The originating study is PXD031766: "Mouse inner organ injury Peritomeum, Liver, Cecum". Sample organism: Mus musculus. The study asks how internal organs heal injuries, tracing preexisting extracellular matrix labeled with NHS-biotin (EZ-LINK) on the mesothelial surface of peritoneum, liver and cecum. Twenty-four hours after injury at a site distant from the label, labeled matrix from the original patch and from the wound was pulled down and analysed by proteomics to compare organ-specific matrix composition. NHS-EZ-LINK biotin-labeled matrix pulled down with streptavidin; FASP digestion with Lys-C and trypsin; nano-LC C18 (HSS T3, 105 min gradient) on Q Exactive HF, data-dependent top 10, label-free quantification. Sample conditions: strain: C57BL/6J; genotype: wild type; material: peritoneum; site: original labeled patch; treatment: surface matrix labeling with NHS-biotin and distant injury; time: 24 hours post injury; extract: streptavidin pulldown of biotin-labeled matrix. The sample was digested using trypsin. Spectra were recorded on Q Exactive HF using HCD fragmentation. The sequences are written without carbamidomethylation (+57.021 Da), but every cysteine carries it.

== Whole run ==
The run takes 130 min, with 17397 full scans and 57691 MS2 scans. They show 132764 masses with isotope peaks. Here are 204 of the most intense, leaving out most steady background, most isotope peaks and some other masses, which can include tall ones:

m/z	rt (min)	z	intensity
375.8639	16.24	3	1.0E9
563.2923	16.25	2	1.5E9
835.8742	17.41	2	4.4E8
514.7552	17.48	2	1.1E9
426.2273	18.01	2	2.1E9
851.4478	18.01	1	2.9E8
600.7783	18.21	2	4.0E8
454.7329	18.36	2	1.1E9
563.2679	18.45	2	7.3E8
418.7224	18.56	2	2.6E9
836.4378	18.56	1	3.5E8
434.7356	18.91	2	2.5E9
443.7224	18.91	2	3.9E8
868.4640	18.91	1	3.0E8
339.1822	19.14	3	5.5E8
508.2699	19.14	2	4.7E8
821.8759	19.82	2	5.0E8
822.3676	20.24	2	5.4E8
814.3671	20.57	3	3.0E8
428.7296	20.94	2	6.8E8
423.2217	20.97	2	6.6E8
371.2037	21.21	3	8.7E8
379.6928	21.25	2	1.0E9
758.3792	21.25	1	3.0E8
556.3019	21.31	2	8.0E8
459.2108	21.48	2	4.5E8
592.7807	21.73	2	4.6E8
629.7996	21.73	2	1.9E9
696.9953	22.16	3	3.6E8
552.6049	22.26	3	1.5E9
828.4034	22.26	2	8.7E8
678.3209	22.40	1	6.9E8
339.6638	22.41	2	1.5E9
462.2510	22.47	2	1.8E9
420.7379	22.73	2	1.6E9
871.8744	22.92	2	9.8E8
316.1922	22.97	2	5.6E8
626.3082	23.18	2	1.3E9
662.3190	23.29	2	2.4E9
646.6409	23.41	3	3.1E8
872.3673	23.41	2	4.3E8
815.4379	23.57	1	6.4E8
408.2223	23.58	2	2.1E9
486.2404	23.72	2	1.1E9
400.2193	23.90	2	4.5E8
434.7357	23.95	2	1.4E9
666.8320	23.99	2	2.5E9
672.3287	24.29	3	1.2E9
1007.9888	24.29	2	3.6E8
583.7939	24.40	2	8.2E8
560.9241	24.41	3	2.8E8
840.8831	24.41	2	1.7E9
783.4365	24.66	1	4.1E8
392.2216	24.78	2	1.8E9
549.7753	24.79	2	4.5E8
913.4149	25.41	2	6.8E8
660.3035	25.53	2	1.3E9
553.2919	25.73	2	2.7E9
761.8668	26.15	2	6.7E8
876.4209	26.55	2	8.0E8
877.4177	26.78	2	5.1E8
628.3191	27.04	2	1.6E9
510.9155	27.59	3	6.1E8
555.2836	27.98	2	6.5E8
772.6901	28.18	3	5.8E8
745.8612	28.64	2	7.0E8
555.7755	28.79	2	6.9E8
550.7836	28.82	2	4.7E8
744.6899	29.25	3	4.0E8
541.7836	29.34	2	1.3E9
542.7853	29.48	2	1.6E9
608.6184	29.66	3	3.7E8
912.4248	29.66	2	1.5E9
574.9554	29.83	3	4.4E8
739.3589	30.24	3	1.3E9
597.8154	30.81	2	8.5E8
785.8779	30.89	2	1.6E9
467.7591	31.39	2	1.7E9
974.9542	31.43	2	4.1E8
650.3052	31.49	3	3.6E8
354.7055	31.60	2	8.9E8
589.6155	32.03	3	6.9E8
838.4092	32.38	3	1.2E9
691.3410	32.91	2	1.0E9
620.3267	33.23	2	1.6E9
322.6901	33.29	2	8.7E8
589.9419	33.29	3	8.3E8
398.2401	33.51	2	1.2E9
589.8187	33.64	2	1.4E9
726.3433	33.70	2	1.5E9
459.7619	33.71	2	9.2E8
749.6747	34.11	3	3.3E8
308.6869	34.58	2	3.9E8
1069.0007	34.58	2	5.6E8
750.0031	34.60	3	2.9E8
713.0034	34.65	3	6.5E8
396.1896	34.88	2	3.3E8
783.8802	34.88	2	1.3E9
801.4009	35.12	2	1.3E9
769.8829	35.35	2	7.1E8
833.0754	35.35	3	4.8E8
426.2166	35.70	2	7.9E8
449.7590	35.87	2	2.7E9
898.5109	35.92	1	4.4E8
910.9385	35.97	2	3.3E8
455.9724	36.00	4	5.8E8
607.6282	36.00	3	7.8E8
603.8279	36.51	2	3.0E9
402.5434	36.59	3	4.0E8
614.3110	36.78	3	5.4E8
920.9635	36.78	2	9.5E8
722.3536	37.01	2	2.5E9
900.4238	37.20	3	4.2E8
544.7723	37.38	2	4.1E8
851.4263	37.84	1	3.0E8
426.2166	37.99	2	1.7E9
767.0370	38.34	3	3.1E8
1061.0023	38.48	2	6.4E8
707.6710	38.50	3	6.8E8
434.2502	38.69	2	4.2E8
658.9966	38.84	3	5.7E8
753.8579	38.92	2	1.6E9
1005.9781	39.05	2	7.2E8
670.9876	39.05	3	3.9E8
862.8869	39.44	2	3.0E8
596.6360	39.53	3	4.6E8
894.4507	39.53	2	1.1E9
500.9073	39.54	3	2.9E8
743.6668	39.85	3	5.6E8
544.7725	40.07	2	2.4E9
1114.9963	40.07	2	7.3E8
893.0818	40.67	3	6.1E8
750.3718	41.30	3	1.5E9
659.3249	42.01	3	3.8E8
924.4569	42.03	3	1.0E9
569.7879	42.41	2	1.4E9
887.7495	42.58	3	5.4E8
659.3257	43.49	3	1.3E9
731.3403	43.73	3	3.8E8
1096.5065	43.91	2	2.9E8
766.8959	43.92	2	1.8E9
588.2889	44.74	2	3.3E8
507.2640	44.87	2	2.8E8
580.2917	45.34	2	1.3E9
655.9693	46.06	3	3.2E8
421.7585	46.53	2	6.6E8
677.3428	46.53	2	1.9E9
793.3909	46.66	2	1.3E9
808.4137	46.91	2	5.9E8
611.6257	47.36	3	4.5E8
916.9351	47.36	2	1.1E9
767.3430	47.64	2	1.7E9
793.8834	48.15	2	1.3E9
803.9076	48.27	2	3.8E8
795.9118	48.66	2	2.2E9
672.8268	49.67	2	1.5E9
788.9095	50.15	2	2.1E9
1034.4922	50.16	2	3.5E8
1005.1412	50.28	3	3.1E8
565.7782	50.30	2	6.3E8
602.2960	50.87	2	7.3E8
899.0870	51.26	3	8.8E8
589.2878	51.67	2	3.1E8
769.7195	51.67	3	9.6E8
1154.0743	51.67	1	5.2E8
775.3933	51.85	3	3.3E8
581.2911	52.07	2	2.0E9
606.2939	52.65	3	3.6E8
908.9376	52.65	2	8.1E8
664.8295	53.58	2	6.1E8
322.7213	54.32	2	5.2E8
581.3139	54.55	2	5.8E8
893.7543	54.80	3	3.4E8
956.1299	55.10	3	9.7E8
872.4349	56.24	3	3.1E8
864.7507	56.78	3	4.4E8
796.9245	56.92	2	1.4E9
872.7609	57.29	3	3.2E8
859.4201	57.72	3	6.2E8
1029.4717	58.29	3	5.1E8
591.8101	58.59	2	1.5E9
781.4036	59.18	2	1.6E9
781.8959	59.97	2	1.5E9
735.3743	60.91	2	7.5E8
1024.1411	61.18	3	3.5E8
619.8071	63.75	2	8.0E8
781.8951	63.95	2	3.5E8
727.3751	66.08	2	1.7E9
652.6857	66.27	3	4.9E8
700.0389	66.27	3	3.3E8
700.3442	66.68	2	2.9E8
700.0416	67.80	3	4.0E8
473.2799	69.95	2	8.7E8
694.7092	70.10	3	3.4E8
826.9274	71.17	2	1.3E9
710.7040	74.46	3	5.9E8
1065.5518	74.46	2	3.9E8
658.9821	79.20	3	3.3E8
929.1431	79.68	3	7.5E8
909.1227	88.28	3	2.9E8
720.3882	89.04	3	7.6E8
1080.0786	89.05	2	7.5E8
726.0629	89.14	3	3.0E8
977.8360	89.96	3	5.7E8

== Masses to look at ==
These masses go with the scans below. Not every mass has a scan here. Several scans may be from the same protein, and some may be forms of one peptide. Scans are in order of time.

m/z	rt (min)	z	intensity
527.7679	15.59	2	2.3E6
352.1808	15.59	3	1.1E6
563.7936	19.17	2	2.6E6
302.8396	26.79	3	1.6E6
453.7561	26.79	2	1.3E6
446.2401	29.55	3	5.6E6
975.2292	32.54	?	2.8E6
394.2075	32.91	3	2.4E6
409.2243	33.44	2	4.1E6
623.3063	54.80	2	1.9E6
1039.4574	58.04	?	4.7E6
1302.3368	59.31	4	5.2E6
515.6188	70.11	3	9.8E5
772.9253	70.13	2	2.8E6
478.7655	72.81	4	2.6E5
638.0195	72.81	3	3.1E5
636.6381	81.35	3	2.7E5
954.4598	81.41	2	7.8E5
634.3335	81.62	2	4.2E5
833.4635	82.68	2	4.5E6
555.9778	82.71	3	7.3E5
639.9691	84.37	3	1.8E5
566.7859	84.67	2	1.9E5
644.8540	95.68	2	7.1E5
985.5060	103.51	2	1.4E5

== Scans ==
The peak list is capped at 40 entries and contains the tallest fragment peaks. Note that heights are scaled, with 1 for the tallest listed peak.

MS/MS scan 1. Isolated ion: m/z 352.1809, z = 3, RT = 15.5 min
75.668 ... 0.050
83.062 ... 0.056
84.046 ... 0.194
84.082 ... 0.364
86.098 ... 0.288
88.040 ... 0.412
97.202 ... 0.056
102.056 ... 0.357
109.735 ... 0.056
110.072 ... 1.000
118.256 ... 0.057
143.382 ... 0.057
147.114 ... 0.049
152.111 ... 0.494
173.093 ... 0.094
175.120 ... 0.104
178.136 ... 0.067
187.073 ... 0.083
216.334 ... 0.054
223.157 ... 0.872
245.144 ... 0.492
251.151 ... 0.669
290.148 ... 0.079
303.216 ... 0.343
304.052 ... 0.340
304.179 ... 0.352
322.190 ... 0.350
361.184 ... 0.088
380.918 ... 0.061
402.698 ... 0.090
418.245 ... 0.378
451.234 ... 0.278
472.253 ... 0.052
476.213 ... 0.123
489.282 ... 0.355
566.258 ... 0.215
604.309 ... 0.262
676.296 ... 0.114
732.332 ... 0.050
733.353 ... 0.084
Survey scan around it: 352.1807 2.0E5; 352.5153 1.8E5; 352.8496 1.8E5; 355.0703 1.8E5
Fragment matches:
mz,ion
147.114,y1
303.216,y2
152.111,y2²⁺
418.245,y3
489.282,y4
245.144,y4²⁺
604.309,y5
733.353,y6
402.698,y7²⁺
251.151,b2
322.190,b3
451.234,b4
566.258,b5
472.253,y4-NH3
304.179,b3-H2O
223.157,a2
187.073,DA internal
84.046,immonium E-H2O
84.082,immonium K-NH3
86.098,immonium L/I
88.040,immonium D
102.056,immonium E
110.072,immonium H
Putative peptide: HIAEDADRK
Probability: 99%

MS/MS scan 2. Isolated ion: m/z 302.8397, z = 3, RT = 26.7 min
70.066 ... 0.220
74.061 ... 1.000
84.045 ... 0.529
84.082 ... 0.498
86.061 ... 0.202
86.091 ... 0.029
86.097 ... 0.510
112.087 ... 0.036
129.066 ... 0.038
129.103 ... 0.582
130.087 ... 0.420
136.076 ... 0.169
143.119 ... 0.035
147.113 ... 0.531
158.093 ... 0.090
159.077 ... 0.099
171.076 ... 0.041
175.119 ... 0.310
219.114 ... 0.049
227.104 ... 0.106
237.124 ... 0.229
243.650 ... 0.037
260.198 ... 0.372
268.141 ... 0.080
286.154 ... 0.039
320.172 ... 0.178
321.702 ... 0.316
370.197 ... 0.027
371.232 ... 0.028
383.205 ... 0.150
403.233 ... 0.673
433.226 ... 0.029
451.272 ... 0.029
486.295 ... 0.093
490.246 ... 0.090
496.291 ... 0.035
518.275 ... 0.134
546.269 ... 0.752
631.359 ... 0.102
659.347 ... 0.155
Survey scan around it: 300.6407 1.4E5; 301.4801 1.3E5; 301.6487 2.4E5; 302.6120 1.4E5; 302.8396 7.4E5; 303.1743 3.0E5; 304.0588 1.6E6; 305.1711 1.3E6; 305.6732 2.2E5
Fragment matches:
mz,ion
147.113,y1
74.061,y1²⁺
260.198,y2
486.295,y4
243.650,y4²⁺
321.702,y5²⁺
403.233,y6²⁺
518.275,b4
129.103,y1-H2O
130.087,y1-NH3
371.232,y3-H2O
237.124,a2
227.104,PE internal
320.172,YR internal
383.205,RPE internal
496.291,RPEI internal
546.269,YRPE internal
70.066,immonium P
84.045,immonium E-H2O
84.082,immonium K-NH3
86.097,immonium L/I
112.087,immonium R-NH3
136.076,immonium Y
Putative peptide: TYRPEIK
Probability: 99%

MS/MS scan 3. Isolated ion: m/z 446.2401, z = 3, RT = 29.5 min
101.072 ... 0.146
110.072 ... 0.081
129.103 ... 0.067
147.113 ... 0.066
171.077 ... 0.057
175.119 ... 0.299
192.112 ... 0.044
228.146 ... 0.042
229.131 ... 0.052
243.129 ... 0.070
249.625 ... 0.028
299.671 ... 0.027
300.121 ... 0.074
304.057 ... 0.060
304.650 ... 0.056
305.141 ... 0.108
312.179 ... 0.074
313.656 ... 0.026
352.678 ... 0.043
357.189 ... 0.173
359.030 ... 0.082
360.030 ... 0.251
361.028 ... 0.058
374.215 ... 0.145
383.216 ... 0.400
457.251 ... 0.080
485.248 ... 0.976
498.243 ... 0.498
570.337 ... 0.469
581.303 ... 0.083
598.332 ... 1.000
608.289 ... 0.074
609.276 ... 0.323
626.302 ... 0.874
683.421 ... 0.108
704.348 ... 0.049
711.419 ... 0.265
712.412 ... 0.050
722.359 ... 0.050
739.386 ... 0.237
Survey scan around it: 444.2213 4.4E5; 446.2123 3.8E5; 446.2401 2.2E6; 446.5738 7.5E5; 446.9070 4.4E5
Fragment matches:
mz,ion
175.119,y1
312.179,y2
383.216,y3
192.112,y3²⁺
498.243,y4
249.625,y4²⁺
626.302,y5
313.656,y5²⁺
739.386,y6
228.146,b2
357.189,b3
485.248,b4
243.129,b4²⁺
598.332,b5
299.671,b5²⁺
711.419,b6
608.289,y5-H2O
609.276,y5-NH3
304.650,y5-H2O²⁺
305.141,y5-NH3²⁺
722.359,y6-NH3
581.303,b5-NH3
457.251,a4
570.337,a5
683.421,a6
101.072,immonium Q
110.072,immonium H
Putative peptide: RAEQLLQDAHR
Probability: 99%

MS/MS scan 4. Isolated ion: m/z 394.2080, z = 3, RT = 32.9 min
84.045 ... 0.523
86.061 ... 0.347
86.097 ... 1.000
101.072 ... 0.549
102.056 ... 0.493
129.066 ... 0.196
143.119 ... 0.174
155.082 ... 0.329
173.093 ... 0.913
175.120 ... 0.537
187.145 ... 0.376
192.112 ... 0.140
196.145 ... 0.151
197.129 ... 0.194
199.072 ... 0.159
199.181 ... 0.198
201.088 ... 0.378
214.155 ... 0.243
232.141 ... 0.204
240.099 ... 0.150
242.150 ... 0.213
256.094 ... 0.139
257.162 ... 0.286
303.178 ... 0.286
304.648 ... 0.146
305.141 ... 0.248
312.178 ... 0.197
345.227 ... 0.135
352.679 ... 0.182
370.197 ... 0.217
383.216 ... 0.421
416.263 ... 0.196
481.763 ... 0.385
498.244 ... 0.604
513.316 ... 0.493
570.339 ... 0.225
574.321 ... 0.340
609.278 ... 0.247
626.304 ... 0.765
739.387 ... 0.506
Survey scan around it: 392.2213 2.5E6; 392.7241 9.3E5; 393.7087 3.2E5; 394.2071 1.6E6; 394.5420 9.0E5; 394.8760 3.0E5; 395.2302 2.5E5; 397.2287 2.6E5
Compared with scan 3, this peptide measures about 156.10 Da lighter. The peaks in common include scan 3's y1, y2, y3, y3²⁺, y4, y5 and y6. Shifted by that mass: scan 3's b3 to 201.088 (b2 here).
Fragment matches:
mz,ion
175.120,y1
312.178,y2
383.216,y3
192.112,y3²⁺
498.244,y4
626.304,y5
739.387,y6
370.197,y6²⁺
201.088,b2
609.278,y5-NH3
304.648,y5-H2O²⁺
305.141,y5-NH3²⁺
481.763,y8-H2O²⁺
173.093,a2
214.155,QL-CO internal
242.150,QL internal
84.045,immonium E-H2O
86.097,immonium L/I
101.072,immonium Q
102.056,immonium E
Putative peptide: AEQLLQDAHR
Probability: 99%

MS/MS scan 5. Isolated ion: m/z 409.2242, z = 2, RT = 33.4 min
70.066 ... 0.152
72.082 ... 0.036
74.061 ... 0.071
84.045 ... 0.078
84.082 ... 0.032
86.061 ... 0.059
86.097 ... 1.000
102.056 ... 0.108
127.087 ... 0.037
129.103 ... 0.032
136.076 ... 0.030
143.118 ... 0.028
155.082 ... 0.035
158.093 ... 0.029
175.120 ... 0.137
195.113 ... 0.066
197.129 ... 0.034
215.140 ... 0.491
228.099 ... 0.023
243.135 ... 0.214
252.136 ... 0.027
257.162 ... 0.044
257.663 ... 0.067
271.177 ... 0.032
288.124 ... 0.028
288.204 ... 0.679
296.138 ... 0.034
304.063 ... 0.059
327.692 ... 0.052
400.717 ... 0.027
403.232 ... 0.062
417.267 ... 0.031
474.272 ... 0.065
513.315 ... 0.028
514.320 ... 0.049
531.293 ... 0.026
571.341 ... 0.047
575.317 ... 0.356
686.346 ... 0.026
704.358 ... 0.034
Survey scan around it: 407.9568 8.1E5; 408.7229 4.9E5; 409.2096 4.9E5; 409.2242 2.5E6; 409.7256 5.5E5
Fragment matches:
mz,ion
175.120,y1
288.204,y2
403.232,y3
474.272,y4
575.317,y5
704.358,y6
243.135,b2
158.093,y1-NH3
271.177,y2-NH3
686.346,y6-H2O
215.140,a2
400.717,parent-NH3²⁺
74.061,immonium T
84.045,immonium E-H2O
86.097,immonium L/I
102.056,immonium E
Putative peptide: LETADLR
Probability: 99%

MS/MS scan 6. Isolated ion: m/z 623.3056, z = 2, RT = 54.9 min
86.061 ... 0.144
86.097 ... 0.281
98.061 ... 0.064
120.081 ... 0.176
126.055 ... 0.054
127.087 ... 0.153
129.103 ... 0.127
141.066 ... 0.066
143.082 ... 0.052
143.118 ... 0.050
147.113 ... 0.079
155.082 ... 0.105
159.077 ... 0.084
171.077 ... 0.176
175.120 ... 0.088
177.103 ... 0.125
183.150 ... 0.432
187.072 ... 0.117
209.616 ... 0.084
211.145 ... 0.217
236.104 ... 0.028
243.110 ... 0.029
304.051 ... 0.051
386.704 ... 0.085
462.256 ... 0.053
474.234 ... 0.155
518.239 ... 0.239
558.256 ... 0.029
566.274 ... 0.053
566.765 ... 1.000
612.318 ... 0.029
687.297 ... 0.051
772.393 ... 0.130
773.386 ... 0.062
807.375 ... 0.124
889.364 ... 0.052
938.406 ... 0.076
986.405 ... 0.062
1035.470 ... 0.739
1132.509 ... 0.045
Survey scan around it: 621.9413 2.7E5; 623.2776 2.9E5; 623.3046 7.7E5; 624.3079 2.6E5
Fragment matches:
mz,ion
147.113,y1
462.256,y4
807.375,y7
1035.470,y9
518.239,y9²⁺
566.765,y10²⁺
211.145,b2
129.103,y1-H2O
558.256,y10-NH3²⁺
183.150,a2
86.097,immonium L/I
Putative peptide: LPPMSEELSDK
Probability: 99%

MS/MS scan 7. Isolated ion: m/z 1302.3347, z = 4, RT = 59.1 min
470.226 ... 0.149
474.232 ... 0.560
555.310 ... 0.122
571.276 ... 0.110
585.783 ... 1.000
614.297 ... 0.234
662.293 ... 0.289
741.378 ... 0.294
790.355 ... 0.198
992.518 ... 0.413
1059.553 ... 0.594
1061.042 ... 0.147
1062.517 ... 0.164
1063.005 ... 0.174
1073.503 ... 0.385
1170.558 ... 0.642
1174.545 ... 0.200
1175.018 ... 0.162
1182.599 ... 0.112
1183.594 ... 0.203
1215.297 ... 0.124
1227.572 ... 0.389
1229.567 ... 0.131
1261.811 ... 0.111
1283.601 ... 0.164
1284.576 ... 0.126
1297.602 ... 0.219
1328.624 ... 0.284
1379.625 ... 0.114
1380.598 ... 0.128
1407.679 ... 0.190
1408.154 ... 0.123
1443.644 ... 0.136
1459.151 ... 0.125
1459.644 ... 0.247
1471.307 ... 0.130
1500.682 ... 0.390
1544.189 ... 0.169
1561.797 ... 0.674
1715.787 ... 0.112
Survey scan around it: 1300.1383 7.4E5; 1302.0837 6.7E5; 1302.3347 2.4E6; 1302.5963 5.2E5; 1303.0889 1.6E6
Fragment matches: nothing assigned
Putative peptide: unassigned

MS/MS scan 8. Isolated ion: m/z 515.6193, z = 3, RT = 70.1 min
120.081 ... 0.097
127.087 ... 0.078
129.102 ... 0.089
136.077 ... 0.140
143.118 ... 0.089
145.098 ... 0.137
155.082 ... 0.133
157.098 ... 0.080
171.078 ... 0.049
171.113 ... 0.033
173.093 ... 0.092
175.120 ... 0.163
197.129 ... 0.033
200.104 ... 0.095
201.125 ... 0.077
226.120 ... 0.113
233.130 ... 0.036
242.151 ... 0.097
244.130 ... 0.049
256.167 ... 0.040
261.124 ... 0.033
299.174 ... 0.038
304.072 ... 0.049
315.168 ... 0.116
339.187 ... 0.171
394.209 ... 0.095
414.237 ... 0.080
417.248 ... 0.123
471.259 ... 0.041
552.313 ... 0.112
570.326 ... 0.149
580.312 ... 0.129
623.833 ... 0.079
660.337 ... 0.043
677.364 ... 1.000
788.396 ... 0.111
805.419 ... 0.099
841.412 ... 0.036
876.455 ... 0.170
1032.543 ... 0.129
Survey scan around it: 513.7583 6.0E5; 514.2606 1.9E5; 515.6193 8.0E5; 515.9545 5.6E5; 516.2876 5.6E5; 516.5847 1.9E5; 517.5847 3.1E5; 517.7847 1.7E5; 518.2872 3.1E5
Fragment matches:
mz,ion
175.120,y1
417.248,y3
580.312,y4
677.364,y5
339.187,y5²⁺
805.419,y6
876.455,y7
1032.543,y9
173.093,b2
244.130,b3
315.168,b4
414.237,b5
570.326,b7
660.337,y5-NH3
788.396,y6-NH3
394.209,y6-H2O²⁺
155.082,b2-H2O
226.120,b3-H2O
552.313,b7-H2O
145.098,a2
129.102,VG-CO internal
143.118,AV-CO internal
157.098,VG internal
171.113,AV internal
200.104,AQ internal
233.130,PY-CO internal
242.151,AAV internal
256.167,VVG internal
261.124,PY internal
299.174,VAQ internal
136.077,immonium Y
Putative peptide: ATAAVVGVAQPYLER
Probability: 99%

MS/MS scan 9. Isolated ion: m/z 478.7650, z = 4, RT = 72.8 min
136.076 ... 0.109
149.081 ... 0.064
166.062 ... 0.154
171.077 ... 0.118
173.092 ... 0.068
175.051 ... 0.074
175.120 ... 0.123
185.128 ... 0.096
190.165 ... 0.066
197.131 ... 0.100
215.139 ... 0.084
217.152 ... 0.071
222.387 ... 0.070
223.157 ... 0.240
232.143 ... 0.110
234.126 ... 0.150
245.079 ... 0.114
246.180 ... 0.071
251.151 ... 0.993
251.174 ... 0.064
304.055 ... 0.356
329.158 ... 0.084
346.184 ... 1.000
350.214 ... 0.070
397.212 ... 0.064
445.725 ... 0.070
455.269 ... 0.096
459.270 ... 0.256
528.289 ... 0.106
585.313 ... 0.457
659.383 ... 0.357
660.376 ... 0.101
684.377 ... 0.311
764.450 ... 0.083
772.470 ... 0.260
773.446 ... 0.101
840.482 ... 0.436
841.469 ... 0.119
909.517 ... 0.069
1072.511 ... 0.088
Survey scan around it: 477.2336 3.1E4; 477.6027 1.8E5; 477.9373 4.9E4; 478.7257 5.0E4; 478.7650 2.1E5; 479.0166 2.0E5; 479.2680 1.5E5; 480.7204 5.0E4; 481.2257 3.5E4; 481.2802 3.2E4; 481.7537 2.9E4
Fragment matches:
mz,ion
175.120,y1
232.143,y2
346.184,y3
459.270,y4
659.383,y6
772.470,y7
909.517,y8
455.269,y8²⁺
251.151,b2
445.725,b8²⁺
329.158,y3-NH3
223.157,a2
Putative peptide: IHPLENGEIHISLINGR
Probability: 99%

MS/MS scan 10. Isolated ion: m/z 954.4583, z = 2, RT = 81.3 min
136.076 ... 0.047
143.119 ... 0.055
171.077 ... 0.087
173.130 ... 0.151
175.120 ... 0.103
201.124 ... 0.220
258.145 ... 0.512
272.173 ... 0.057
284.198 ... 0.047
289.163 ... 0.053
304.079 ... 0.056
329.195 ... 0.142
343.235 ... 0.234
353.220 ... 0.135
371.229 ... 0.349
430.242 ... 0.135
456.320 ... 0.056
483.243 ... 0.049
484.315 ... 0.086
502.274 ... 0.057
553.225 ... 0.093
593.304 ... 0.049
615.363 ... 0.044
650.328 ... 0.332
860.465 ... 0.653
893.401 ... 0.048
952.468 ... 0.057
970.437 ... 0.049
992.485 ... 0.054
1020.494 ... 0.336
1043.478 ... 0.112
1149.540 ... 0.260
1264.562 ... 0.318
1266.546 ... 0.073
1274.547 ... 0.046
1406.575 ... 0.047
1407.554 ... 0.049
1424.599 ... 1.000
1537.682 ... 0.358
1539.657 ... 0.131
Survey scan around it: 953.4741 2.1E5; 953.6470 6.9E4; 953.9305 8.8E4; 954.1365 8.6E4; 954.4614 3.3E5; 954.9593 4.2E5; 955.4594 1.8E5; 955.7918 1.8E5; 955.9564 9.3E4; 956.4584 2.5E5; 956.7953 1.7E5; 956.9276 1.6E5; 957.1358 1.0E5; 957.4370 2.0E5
Fragment matches:
mz,ion
175.120,y1
272.173,y2
329.195,y3
430.242,y4
593.304,y5
650.328,y6
860.465,y8
1020.494,y9
1149.540,y10
1264.562,y11
1424.599,y12
1537.682,y13
201.124,b2
258.145,b3
371.229,b4
484.315,b5
1406.575,y12-H2O
353.220,b4-H2O
173.130,a2
343.235,a4
456.320,a5
284.198,LGL internal
136.076,immonium Y
Putative peptide: SLGLICDECPIGYTGPR
Probability: 99%

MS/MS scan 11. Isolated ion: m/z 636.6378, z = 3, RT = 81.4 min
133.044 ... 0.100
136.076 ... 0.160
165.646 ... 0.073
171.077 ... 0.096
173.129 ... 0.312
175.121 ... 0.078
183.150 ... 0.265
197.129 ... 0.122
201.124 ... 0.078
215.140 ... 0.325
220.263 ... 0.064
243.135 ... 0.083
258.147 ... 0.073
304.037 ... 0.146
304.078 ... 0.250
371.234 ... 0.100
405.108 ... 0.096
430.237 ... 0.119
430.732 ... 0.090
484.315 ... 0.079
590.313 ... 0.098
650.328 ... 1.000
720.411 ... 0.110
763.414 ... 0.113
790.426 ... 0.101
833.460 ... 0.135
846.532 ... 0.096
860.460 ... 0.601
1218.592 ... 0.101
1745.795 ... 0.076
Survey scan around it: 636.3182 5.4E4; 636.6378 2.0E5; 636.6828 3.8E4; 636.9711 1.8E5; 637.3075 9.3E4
Same neutral mass as scan 10, at another charge and at about the same time. Shared peaks include scan 10's b2, b3, b4, b5, y1, y4, y6 and y8.
Fragment matches:
mz,ion
175.121,y1
430.237,y4
650.328,y6
763.414,y7
860.460,y8
430.732,y8²⁺
201.124,b2
258.147,b3
371.234,b4
484.315,b5
173.129,a2
405.108,CDE internal
133.044,immonium C(cam)
136.076,immonium Y
Putative peptide: SLGLICDECPIGYTGPR
Probability: 99%

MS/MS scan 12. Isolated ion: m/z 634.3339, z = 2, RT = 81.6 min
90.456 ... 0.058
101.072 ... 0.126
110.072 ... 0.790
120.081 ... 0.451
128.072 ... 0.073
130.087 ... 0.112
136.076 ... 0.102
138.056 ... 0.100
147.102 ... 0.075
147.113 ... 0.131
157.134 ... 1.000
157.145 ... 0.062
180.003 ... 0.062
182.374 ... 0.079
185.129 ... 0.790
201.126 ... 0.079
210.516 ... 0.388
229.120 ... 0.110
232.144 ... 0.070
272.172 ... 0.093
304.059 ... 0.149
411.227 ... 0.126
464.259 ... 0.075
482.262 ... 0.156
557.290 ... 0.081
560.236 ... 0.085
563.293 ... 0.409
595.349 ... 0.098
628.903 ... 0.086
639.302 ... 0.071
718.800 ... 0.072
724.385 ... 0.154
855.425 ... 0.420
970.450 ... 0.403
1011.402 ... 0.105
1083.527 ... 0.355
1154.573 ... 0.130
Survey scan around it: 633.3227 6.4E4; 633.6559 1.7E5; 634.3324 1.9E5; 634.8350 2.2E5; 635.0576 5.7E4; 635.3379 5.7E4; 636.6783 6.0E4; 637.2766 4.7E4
Fragment matches:
mz,ion
147.113,y1
411.227,y3
482.262,y4
595.349,y5
724.385,y6
855.425,y7
970.450,y8
1083.527,y9
1154.573,y10
185.129,b2
130.087,y1-NH3
464.259,y4-H2O
157.134,a2
229.120,LD internal
136.076,immonium Y
Putative peptide: LALDMEIATYK
Probability: 99%

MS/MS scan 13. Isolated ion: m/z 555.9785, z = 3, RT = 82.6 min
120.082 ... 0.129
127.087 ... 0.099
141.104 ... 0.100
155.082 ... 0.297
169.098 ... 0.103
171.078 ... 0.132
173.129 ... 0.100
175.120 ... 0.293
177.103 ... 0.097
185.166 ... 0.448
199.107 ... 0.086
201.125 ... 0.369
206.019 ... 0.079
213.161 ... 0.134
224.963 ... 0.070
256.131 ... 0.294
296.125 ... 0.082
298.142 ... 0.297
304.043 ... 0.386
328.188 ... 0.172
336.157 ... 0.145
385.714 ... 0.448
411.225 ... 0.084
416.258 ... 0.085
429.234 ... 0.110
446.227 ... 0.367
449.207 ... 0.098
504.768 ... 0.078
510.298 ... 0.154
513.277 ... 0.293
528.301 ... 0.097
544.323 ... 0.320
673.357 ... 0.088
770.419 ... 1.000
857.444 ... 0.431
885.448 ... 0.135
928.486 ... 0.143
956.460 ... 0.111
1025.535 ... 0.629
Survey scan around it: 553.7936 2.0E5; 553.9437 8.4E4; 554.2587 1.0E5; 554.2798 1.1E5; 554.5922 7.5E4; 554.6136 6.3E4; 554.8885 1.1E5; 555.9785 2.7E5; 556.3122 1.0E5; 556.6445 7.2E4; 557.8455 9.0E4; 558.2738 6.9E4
Fragment matches:
mz,ion
175.120,y1
416.258,y3
544.323,y4
673.357,y5
770.419,y6
385.714,y6²⁺
857.444,y7
429.234,y7²⁺
928.486,y8
1025.535,y9
513.277,y9²⁺
213.161,b2
328.188,b3
528.301,b5
504.768,y9-NH3²⁺
510.298,b5-H2O
185.166,a2
141.104,PA-CO internal
169.098,PA internal
173.129,IS-CO internal
201.125,IS internal
256.131,PAS internal
Putative peptide: VLDISIPASPEQIQR
Probability: 99%

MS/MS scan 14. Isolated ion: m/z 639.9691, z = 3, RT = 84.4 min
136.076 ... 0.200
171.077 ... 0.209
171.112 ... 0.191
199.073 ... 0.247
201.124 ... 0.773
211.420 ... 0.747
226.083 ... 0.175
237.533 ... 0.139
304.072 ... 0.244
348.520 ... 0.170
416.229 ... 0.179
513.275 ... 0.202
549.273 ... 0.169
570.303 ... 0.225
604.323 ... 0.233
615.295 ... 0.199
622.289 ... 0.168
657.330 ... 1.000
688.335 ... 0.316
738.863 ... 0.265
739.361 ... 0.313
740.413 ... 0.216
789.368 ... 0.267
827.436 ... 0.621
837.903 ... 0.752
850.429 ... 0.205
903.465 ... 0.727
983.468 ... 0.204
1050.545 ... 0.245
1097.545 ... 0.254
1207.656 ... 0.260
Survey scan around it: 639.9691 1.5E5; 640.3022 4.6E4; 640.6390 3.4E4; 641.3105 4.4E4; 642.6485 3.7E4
Fragment matches:
mz,ion
740.413,y6
903.465,y7
1097.545,y9
549.273,y9²⁺
688.335,y11²⁺
738.863,y12²⁺
789.368,y13²⁺
837.903,y14²⁺
226.083,b2-H2O
136.076,immonium Y
739.361,y12²⁺ M+1
Putative peptide: ENPTTFMGHYLH[+15.9949]EVAR
Probability: 35%

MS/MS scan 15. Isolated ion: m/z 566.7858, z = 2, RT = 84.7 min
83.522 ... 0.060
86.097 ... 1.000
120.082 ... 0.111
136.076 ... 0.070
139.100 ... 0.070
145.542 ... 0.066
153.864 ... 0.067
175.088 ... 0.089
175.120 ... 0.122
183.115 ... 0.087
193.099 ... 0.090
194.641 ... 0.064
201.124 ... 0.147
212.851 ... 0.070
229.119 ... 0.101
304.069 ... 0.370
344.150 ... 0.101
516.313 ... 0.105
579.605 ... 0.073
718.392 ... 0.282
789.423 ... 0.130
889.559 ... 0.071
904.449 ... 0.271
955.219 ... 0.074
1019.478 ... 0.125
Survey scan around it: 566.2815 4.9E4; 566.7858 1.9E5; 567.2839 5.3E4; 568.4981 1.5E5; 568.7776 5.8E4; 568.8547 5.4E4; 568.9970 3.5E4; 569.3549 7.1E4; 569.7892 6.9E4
Fragment matches:
mz,ion
175.120,y1
516.313,y4
718.392,y5
789.423,y6
904.449,y7
1019.478,y8
229.119,b2
344.150,b3
201.124,a2
86.097,immonium L/I
Putative peptide: LDDAW[+15.9949]DLLR
Probability: 90%

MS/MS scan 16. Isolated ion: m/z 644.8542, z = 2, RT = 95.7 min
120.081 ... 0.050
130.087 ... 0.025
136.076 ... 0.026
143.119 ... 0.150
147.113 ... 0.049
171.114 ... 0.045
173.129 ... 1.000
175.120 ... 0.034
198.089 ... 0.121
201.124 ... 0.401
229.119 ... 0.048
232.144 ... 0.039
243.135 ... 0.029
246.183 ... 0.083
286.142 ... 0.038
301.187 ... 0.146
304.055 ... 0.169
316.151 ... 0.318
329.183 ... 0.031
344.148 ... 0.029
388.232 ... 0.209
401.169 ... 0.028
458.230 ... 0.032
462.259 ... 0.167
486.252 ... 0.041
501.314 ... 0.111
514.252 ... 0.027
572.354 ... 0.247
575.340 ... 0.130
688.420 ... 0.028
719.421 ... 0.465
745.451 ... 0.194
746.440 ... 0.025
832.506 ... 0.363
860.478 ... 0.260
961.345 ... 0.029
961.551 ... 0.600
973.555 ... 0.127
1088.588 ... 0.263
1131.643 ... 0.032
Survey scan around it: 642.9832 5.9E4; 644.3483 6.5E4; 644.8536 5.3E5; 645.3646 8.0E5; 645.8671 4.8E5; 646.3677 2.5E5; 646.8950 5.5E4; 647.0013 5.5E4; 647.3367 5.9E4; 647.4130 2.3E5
Fragment matches:
mz,ion
147.113,y1
246.183,y2
462.259,y4
575.340,y5
688.420,y6
745.451,y7
860.478,y8
973.555,y9
1088.588,y10
201.124,b2
316.151,b3
130.087,y1-NH3
173.129,a2
143.119,GI-CO internal
171.114,GI internal
229.119,LD internal
286.142,LDG internal
344.148,DLD internal
401.169,DLDG internal
Putative peptide: SLDLDGIISEVK
Probability: 99%
Probably co-isolated: ASGIELFAIGVGR/2 at m/z 645.37, with y1 175.120, y2 232.144, b4 329.183, y4 388.232, b5 458.230, y5 501.314, y6 572.354, y7 719.421, y8 832.506, y9 961.551

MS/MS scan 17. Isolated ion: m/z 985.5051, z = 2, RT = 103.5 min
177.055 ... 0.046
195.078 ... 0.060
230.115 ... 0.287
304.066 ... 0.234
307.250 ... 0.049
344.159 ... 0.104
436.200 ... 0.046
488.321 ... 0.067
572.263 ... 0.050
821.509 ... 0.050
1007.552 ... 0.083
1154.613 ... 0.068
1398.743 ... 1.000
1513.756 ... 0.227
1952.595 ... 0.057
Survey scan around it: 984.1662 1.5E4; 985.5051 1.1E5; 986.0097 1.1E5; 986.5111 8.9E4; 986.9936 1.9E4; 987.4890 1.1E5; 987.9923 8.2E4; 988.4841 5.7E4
Fragment matches:
mz,ion
488.321,y4
1007.552,y8
1154.613,y9
1398.743,y11
1513.756,y12
230.115,b2
344.159,b3
572.263,b5
Putative peptide: TQNLDPFFENYISILR
Probability: 90%

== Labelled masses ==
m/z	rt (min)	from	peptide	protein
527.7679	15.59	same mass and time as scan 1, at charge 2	HIAEDADRK	Tpm1
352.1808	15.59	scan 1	HIAEDADRK	Tpm1
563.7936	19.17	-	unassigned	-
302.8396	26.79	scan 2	TYRPEIK	Lama2
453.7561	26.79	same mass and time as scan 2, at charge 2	TYRPEIK	Lama2
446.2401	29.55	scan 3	RAEQLLQDAHR	Lamb2
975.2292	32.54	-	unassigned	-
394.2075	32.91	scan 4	AEQLLQDAHR	Lamb2
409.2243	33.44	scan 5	LETADLR	Lama2
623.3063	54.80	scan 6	LPPMSEELSDK	Lama2
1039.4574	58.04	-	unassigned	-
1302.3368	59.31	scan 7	unassigned	-
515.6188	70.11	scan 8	ATAAVVGVAQPYLER	Cilp2
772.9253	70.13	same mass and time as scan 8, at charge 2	ATAAVVGVAQPYLER	Cilp2
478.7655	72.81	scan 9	IHPLENGEIHISLINGR	Lama2
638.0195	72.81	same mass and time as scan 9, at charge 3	IHPLENGEIHISLINGR	Lama2
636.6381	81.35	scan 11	SLGLICDECPIGYTGPR	Lama2
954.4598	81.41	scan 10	SLGLICDECPIGYTGPR	Lama2
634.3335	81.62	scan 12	LALDMEIATYK	Krt1 (or a close relative), a contaminant
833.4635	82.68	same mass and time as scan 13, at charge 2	VLDISIPASPEQIQR	Lamb2
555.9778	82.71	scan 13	VLDISIPASPEQIQR	Lamb2
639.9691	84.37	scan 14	ENPTTFMGHYLH[+15.9949]EVAR (only a guess)	Alb, if the peptide is right
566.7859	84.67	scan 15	LDDAW[+15.9949]DLLR	Lama2
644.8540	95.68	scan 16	SLDLDGIISEVK	Krt1 (or a close relative), a contaminant
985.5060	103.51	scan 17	TQNLDPFFENYISILR	Krt1 (or a close relative), a contaminant

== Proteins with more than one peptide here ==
- Scans 2, 5, 6, 9, 10, 11 and 15: 6 peptides of Laminin subunit alpha-2 (Lama2, Q60675). These scans cover residues 202-218, 823-839, 1779-1787, 1859-1869, 1998-2004 and 2153-2159 of its 3118 residues.
- Scans 3, 4 and 13: 3 peptides of Laminin subunit beta-2 (Lamb2, Q61292). These scans cover residues 1541-1555 and 1583-1593 of its 1799 residues.
- Scans 12, 16 and 17: 3 peptides of Keratin, type II cytoskeletal 1 (Krt1, P04104), a common contaminant. These scans cover residues 232-247, 352-363 and 481-491 of its 637 residues.